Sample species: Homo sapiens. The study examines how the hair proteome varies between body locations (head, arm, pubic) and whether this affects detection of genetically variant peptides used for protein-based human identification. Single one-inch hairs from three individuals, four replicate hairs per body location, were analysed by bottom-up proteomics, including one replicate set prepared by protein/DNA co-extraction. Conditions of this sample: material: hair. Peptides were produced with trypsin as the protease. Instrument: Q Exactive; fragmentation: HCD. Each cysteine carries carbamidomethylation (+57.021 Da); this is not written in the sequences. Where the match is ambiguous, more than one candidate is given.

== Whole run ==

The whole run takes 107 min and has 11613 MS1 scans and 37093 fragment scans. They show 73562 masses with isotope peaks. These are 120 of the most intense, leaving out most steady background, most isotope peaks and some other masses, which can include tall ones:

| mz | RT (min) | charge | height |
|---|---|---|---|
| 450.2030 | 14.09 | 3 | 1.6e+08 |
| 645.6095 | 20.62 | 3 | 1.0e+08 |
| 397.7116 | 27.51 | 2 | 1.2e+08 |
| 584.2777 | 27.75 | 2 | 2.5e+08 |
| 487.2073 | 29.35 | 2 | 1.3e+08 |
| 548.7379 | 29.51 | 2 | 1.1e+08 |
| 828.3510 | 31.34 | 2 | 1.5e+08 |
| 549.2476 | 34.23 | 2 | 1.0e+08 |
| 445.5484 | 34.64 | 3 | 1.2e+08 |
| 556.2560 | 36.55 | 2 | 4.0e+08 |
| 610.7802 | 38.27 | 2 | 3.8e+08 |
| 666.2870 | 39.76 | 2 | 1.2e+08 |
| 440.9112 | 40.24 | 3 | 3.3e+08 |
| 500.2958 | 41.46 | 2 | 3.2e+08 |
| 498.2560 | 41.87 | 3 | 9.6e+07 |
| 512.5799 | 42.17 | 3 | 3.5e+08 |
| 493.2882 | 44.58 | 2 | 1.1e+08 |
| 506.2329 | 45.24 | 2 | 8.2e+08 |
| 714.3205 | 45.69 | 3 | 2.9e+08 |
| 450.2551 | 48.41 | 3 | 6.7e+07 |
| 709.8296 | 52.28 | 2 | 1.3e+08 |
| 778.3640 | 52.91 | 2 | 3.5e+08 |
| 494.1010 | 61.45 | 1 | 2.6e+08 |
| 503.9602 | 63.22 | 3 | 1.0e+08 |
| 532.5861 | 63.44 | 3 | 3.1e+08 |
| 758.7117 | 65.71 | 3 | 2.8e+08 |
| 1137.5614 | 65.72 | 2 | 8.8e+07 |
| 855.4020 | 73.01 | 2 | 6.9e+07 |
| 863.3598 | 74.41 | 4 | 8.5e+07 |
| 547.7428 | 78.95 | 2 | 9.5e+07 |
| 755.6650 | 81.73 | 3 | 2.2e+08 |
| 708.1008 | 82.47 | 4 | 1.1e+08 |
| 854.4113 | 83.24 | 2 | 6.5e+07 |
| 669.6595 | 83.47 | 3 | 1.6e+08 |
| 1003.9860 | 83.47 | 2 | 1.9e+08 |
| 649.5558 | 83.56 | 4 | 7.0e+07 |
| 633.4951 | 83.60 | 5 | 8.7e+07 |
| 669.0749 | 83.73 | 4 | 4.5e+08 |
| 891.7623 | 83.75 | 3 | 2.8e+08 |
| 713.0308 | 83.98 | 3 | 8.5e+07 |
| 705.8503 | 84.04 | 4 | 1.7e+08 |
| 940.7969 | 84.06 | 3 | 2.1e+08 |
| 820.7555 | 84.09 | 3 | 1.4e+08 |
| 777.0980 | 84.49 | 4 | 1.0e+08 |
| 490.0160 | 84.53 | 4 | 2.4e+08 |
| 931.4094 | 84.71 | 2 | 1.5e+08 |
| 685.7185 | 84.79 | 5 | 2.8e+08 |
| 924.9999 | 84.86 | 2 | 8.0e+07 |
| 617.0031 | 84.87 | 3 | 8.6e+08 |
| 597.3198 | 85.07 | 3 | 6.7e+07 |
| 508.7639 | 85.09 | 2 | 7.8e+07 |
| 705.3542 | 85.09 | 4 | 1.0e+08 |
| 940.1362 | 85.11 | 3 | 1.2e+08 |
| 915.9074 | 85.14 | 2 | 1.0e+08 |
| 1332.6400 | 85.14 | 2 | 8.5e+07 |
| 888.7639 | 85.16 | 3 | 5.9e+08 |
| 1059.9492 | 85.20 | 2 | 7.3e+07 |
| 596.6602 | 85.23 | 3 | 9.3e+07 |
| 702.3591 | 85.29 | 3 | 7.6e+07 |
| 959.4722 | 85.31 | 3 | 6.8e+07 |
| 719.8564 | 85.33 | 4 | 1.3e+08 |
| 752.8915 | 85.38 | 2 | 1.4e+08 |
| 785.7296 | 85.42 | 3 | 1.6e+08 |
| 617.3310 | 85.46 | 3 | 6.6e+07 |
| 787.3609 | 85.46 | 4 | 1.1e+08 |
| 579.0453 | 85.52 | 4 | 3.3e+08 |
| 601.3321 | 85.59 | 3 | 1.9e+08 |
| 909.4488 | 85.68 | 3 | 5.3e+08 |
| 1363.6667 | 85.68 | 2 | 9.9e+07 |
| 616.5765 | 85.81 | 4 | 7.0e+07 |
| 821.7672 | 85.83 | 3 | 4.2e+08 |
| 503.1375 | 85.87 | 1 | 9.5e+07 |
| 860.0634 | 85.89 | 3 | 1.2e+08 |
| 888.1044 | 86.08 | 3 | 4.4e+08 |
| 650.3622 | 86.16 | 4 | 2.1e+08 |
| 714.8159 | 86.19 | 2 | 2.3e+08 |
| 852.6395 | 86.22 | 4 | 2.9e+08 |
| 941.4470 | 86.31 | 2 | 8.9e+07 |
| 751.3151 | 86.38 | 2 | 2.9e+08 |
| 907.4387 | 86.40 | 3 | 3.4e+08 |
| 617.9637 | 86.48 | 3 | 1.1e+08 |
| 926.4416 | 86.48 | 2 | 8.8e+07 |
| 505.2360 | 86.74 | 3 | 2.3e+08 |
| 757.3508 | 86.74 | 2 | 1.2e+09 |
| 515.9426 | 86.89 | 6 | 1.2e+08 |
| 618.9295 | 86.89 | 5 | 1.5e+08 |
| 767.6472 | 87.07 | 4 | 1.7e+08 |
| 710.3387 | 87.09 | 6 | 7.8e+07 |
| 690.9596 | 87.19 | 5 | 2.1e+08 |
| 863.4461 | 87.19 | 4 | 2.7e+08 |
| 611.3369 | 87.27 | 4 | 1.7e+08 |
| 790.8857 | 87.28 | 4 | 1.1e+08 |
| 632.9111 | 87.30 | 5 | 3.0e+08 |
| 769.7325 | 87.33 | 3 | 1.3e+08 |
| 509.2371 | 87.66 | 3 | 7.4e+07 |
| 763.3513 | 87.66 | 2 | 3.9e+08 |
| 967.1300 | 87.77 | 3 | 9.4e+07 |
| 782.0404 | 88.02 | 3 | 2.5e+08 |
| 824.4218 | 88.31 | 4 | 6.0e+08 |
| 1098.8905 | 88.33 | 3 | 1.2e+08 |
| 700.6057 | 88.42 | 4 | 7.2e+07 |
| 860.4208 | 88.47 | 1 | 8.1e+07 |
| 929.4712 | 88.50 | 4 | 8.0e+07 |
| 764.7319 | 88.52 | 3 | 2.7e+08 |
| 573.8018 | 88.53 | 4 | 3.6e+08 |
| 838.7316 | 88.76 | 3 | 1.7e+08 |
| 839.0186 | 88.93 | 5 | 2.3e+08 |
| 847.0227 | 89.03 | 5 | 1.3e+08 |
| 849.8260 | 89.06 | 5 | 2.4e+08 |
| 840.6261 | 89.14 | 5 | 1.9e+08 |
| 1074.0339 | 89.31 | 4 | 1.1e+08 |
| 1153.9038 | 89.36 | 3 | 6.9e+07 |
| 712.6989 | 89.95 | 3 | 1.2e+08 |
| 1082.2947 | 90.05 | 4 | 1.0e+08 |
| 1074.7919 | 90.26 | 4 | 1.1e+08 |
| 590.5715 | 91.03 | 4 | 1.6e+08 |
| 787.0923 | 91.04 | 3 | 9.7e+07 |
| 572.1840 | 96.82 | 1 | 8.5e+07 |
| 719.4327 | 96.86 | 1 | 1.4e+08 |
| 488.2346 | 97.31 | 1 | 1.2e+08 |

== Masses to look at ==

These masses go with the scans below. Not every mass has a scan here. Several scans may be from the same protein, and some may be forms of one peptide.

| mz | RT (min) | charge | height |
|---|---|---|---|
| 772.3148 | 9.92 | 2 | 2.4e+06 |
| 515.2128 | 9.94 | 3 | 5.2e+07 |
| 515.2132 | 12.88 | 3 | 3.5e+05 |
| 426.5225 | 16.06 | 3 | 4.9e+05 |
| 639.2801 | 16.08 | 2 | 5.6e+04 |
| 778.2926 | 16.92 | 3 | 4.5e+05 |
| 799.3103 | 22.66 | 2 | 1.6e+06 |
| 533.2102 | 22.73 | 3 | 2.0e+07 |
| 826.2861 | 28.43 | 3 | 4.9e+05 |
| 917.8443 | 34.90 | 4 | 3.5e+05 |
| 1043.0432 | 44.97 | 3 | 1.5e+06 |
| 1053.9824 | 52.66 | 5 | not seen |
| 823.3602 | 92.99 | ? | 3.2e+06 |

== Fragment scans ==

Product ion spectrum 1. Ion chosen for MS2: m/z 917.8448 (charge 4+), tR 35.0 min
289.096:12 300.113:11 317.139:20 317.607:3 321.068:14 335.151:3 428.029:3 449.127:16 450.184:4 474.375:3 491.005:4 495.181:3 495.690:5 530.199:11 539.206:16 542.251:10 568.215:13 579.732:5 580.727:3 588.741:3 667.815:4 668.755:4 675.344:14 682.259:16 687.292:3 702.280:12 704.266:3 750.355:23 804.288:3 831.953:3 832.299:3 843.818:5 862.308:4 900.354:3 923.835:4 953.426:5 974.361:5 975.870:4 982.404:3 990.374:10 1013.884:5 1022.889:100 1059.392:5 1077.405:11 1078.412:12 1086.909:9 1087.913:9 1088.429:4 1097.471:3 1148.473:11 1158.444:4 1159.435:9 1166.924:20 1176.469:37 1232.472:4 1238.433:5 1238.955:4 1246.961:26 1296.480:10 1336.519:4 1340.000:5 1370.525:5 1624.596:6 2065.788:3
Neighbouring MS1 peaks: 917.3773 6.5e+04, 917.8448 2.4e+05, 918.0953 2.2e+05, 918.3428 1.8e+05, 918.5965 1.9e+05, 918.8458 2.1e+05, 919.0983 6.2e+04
Leading candidate: CRPQCCQSVCCQPTCCRPQCCQTTCCR
Confidence in the match: confident
Protein: Keratin-associated protein 4-4 (KRTAP4-4, Q9BYR3) (or a close relative)
Peak annotations:
289.096  internal QC
300.113  b2-NH3
317.139  b2
321.068  internal CC
335.151  y2
449.127  internal QCC
495.181  y3
495.690  b7++
530.199  b8-H2O++
539.206  b8++
542.251  b4
579.732  b9-H2O++
588.741  b9++
668.755  b10++
682.259  y15+++
702.280  b5
804.288  b12-NH3++
843.818  y12++
862.308  b6
923.835  y13++
974.361  y14++
990.374  b7
1013.884  y15-H2O++
1022.889  y15++
1059.392  b8-H2O
1077.405  b8
1078.412  y16-NH3++
1086.909  y16++
1148.473  a9
1158.444  b9-H2O
1159.435  b9-NH3
1166.924  y17++
1176.469  b9
1238.433  y18-NH3++
1246.961  y18++
1296.480  y19++
1336.519  b10
1340.000  y20++
1370.525  y10
1624.596  b12

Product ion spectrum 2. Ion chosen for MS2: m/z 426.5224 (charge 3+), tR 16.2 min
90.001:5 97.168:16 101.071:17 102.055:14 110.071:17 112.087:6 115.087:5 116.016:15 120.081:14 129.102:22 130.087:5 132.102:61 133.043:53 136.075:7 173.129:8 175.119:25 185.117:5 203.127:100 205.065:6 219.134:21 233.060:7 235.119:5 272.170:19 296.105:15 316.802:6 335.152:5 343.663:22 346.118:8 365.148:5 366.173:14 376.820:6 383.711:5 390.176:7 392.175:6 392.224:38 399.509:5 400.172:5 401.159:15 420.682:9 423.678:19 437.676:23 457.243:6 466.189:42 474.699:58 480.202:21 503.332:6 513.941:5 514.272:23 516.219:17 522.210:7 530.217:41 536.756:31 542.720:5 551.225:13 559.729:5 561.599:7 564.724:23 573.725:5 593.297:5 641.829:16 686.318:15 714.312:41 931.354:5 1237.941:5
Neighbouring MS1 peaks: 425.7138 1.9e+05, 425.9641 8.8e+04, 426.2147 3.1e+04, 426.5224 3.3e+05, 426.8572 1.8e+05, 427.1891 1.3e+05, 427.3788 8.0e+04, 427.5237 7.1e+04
Leading candidate: CYRPHCGQSL
Confidence in the match: confident
Protein: Keratin-associated protein 4-4 (KRTAP4-4, Q9BYR3) (or a close relative)
Peak annotations:
101.071  imm. Q
110.071  imm. H
112.087  imm. R-NH3
132.102  y1
133.043  a1
136.075  imm. Y
219.134  y2
296.105  a2
346.118  internal CGQ
437.676  b6++
466.189  b7++
480.202  b3
530.217  b8++
564.724  b9-H2O++
573.725  b9++
686.318  a5
714.312  b5

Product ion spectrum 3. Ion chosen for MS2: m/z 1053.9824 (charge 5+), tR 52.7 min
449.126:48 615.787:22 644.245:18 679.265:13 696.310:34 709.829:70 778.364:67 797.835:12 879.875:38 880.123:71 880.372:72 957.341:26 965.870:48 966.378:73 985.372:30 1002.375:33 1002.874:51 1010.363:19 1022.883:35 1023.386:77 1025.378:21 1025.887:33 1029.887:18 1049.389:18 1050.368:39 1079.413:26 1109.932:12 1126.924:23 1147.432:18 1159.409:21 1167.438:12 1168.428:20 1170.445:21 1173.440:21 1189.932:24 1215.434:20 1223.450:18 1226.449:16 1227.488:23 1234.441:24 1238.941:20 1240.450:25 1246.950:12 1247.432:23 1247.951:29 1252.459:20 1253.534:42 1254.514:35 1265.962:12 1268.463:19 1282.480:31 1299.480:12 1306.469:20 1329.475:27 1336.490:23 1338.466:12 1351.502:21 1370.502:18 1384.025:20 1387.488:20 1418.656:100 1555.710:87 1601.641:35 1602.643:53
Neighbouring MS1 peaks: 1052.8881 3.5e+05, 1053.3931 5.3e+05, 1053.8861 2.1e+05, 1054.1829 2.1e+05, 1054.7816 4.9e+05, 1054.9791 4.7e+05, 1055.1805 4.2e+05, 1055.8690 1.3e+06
Leading candidate: TTCCHPSCCVSSCCRPQCCQSVCCQPTCCRPQCCQTTCCR picked at isotope +1
Confidence in the match: doubtful
Alternatives: TTCCHPSCCVSSCCRPQCCQSVCCQPTCCRPQ[Deamidated]CCQTTCCR (doubtful)
Protein: Keratin-associated protein 4-4 (KRTAP4-4, Q9BYR3) (or a close relative), if the peptide is right
Peak annotations (first sequence):
679.265  y5-H2O
957.341  b15++
985.372  y7
1022.883  y15++
1023.386  y15++ isotope
1050.368  precursor-NH3^5
1223.450  y27+++
1246.950  y18++
1370.502  y10

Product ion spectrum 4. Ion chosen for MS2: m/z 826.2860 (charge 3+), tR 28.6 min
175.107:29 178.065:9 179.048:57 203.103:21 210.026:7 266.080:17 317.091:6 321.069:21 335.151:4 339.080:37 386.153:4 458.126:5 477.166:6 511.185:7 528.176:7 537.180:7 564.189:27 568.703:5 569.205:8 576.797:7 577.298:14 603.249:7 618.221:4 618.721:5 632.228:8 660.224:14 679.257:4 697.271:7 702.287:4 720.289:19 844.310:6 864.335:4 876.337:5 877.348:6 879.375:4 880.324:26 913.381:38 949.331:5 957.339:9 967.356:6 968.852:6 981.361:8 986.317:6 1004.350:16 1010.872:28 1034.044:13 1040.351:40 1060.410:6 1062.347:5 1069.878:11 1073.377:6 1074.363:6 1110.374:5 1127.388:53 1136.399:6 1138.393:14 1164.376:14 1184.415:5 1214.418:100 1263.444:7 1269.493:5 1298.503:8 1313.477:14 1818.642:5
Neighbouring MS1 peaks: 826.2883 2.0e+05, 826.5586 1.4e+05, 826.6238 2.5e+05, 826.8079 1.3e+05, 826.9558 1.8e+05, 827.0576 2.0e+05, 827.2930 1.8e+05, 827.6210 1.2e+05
Leading candidate: TTCCHPSCCVSSCCRPQCC
Confidence in the match: confident
Protein: Keratin-associated protein 4-4 (KRTAP4-4, Q9BYR3) (or a close relative)
Peak annotations:
175.107  a2
179.048  y1
203.103  b2
321.069  y2-H2O
339.080  y2
386.153  internal PQC
458.126  internal CCH
564.189  y4
632.228  b10++
660.224  b5
720.289  y5
844.310  b7
880.324  y6
957.339  b15++
968.852  y15-H2O++
986.317  b8-H2O
1004.350  b8
1040.351  y7
1069.878  b17++
1110.374  y8-NH3
1127.388  y8
1164.376  b9
1214.418  y9
1263.444  b10
1313.477  y10

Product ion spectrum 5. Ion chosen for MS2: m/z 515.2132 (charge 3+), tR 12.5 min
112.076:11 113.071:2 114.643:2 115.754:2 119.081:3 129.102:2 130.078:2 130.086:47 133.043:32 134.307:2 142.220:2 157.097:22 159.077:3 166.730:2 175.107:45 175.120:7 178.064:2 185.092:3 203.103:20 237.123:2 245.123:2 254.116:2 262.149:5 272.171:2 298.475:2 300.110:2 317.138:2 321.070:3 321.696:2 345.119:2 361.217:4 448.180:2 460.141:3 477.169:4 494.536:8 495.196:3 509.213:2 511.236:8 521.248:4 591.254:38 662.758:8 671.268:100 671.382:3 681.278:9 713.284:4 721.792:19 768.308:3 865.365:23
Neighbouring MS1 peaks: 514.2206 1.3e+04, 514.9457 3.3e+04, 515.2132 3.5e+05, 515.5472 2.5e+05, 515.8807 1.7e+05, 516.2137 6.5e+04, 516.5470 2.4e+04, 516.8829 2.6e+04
Leading candidate: TTCCRPSCCVSR
Confidence in the match: confident
Protein: Keratin-associated protein 4-4 (KRTAP4-4, Q9BYR3) (or a close relative)
Peak annotations:
133.043  imm. C(cam)
175.107  a2
175.120  y1
185.092  b2-H2O
203.103  b2
245.123  y2-NH3
262.149  y2
317.138  internal CR
321.070  internal CC
345.119  b3-H2O
361.217  y3
477.169  internal CCR
509.213  precursor-H2O+++
511.236  y8++
521.248  y4
591.254  y9++
662.758  y10-NH3++
671.268  y10++
681.278  y5
713.284  y11-NH3++
721.792  y11++
768.308  y6
865.365  y7

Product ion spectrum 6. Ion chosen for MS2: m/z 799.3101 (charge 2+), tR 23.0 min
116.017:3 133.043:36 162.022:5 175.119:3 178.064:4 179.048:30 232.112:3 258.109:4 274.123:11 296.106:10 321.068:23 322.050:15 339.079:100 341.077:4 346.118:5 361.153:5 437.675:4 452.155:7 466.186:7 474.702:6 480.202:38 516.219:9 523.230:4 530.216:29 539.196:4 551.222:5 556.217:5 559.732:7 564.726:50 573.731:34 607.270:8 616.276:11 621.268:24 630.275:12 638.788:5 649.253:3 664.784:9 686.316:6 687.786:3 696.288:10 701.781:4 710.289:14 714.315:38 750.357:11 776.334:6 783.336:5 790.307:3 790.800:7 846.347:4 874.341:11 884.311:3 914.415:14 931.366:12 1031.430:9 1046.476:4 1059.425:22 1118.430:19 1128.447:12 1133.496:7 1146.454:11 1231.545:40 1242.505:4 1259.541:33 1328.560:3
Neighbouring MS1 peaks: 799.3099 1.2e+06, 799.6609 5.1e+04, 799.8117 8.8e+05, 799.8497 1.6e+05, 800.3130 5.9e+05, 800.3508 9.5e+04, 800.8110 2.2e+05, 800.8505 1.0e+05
Compared with scan 2, this peptide measures about 320.06 Da heavier. Shared peaks include scan 2's b3, b5, b6++, b7++, b8++ and b9++. Moved by the same mass: that scan's y2 to 539.196 (y4 here).
Leading candidate: CYRPHCGQSLCC
Confidence in the match: confident
Protein: Keratin-associated protein 4-4 (KRTAP4-4, Q9BYR3) (or a close relative)
Peak annotations:
133.043  a1
179.048  y1
274.123  internal LC
296.106  a2
321.068  y2-H2O
339.079  y2
346.118  internal CGQ
361.153  internal SLC
437.675  b6++
466.186  b7++
480.202  b3
530.216  b8++
539.196  y4
564.726  b9-H2O++
573.731  b9++
621.268  b10-H2O++
630.275  b10++
686.316  a5
701.781  b11-NH3++
710.289  b11++
714.315  b5
790.307  precursor-H2O++
790.800  precursor-NH3++
846.347  a6
874.341  b6
884.311  y7
931.366  b7
1031.430  a8
1059.425  b8
1128.447  b9-H2O
1146.454  b9
1231.545  a10
1242.505  b10-NH3
1259.541  b10

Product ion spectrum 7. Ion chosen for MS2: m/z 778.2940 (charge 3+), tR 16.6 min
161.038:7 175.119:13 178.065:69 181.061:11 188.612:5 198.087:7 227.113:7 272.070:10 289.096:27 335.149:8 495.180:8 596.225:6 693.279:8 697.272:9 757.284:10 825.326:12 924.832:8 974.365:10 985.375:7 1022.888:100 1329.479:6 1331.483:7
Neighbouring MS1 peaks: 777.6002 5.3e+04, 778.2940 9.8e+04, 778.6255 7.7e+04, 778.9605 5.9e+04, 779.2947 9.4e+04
Relative to scan 1, this peptide measures about 1335.49 Da lighter. The peaks in common include scan 1's y2, y3, y14++ and y15++.
Leading candidate: CQPTCCRPQCCQTTCCR
Confidence in the match: confident
Protein: Keratin-associated protein 4-4 (KRTAP4-4, Q9BYR3) (or a close relative)
Peak annotations:
175.119  y1
272.070  b2-NH3
289.096  b2
335.149  y2
495.180  y3
596.225  y4
697.272  y5
825.326  y6
974.365  y14++
985.375  y7
1022.888  y15++
1331.483  b10-NH3

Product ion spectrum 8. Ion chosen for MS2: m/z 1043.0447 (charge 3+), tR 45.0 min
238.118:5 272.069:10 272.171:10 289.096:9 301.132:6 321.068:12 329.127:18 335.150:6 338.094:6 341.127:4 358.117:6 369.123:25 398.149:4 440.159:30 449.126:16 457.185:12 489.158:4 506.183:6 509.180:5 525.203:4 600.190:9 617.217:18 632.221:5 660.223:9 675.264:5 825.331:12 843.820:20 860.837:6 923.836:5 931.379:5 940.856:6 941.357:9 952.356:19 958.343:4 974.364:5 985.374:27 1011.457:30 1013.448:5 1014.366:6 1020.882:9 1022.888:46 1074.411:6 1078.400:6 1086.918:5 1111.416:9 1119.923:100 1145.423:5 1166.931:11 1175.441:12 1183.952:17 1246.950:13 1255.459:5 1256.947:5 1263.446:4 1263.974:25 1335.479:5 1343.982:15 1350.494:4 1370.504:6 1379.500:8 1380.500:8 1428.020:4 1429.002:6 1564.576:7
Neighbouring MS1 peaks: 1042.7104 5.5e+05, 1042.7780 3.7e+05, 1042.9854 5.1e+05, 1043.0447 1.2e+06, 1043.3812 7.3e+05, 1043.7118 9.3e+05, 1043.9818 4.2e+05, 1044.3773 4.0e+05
Against scan 1, this peptide measures about 541.24 Da lighter. The peaks in common include that scan's y10, y12++, y13++, y14++, y15++, y16++, y17++ and y18++. Moved by the same mass: scan 1's b6 to 321.068 (b2 here), b7 to 449.126 (b3 here).
Leading candidate: CCQSVCCQPTCCRPQCCQTTCCR
Confidence in the match: confident
Protein: Keratin-associated protein 4-4 (KRTAP4-4, Q9BYR3) (or a close relative)
Peak annotations:
321.068  b2
335.150  y2
449.126  b3
617.217  b5-H2O
675.264  internal PTCCR
825.331  y6
843.820  y12++
923.836  y13++
974.364  y14++
985.374  y7
1014.366  y15-NH3++
1022.888  y15++
1078.400  y16-NH3++
1086.918  y16++
1166.931  y17++
1246.950  y18++
1263.446  b10-H2O
1370.504  y10

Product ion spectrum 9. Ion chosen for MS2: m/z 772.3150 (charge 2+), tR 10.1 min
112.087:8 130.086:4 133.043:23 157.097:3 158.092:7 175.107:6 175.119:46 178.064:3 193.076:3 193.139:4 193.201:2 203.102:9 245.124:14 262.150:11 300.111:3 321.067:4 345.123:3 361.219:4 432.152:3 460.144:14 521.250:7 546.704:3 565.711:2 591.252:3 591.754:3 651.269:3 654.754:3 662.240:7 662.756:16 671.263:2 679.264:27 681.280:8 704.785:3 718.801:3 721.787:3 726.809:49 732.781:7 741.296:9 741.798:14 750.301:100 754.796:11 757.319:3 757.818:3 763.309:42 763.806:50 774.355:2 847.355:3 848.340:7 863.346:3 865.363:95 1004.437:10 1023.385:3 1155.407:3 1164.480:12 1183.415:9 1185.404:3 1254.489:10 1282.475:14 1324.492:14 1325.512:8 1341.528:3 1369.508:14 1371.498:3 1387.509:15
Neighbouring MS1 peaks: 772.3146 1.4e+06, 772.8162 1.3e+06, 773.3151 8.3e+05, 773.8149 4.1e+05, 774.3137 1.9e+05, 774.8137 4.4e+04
The same neutral mass as scan 5, in a different charge state, but 2 min earlier. Shared peaks include that scan's y2, y3, y4, y5, y7, y9++, y10++ and y11++.
Leading candidate: TTCCRPSCCVSR
Confidence in the match: confident
Protein: Keratin-associated protein 4-4 (KRTAP4-4, Q9BYR3) (or a close relative)
Peak annotations:
112.087  imm. R-NH3
133.043  imm. C(cam)
158.092  y1-NH3
175.107  a2
175.119  y1
203.102  b2
245.124  y2-NH3
262.150  y2
321.067  internal CC
345.123  b3-H2O
361.219  y3
521.250  y4
591.252  y9++
591.754  y9++ isotope
651.269  a5
662.240  b5-NH3
662.756  y10-NH3++
671.263  y10++
679.264  b5
681.280  y5
721.787  y11++
750.301  y6-H2O
763.309  precursor-H2O++
763.806  precursor-NH3++
847.355  y7-H2O
848.340  y7-NH3
863.346  b7
865.363  y7
1004.437  y8-NH3
1023.385  b8
1155.407  a9
1164.480  y9-NH3
1183.415  b9
1254.489  a10
1282.475  b10
1324.492  y10-NH3
1341.528  y10
1369.508  b11

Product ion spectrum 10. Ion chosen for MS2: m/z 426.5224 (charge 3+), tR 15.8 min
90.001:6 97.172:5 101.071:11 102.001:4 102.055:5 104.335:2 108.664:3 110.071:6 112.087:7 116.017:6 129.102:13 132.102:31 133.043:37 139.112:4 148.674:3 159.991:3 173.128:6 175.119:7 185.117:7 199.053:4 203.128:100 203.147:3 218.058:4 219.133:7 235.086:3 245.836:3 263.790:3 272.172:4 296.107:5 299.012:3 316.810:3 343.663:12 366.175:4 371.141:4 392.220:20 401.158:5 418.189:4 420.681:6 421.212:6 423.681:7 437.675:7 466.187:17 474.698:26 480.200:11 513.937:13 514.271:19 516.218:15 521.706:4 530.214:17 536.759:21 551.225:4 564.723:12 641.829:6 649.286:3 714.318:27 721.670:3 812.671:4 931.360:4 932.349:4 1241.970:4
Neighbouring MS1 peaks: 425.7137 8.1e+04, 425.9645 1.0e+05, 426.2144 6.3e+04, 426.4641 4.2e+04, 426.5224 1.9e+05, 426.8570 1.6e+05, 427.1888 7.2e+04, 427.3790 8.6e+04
Same precursor as scan 2 and at about the same time. Shared peaks include scan 2's b3, b5, b6++, b7++, b8++, y1 and y2.
Leading candidate: CYRPHCGQSL
Confidence in the match: confident
Protein: Keratin-associated protein 4-4 (KRTAP4-4, Q9BYR3) (or a close relative)
Peak annotations:
101.071  imm. Q
110.071  imm. H
112.087  imm. R-NH3
132.102  y1
133.043  a1
219.133  y2
296.107  a2
437.675  b6++
466.187  b7++
480.200  b3
521.706  b8-NH3++
530.214  b8++
564.723  b9-H2O++
714.318  b5
931.360  b7

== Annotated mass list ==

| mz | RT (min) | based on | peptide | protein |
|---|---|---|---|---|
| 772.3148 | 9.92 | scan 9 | TTCCRPSCCVSR | KRTAP4-4 (or a close relative) |
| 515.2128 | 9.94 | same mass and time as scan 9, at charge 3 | TTCCRPSCCVSR | KRTAP4-4 (or a close relative) |
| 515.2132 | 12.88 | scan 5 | TTCCRPSCCVSR | KRTAP4-4 (or a close relative) |
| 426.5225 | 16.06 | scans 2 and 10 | CYRPHCGQSL | KRTAP4-4 (or a close relative) |
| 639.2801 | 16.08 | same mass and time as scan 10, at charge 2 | CYRPHCGQSL | KRTAP4-4 (or a close relative) |
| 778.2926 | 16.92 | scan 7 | CQPTCCRPQCCQTTCCR | KRTAP4-4 (or a close relative) |
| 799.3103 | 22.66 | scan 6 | CYRPHCGQSLCC | KRTAP4-4 (or a close relative) |
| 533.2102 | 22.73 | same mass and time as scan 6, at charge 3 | CYRPHCGQSLCC | KRTAP4-4 (or a close relative) |
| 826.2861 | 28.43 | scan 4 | TTCCHPSCCVSSCCRPQCC | KRTAP4-4 (or a close relative) |
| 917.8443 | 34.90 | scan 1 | CRPQCCQSVCCQPTCCRPQCCQTTCCR | KRTAP4-4 (or a close relative) |
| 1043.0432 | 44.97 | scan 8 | CCQSVCCQPTCCRPQCCQTTCCR | KRTAP4-4 (or a close relative) |
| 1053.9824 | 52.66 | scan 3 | TTCCHPSCCVSSCCRPQCCQSVCCQPTCCRPQCCQTTCCR picked at isotope +1 (only a guess) | KRTAP4-4 (or a close relative), if the peptide is right |
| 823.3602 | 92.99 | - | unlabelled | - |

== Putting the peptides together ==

- Scans 1, 2, 4, 5, 6, 7, 8, 9 and 10: 7 peptides of Keratin-associated protein 4-4 (KRTAP4-4, Q9BYR3). These scans cover residues 58-97 and 143-166 of its 166 residues. 1 of the peptides could also come from a close relative. Scan 3 may belong here too.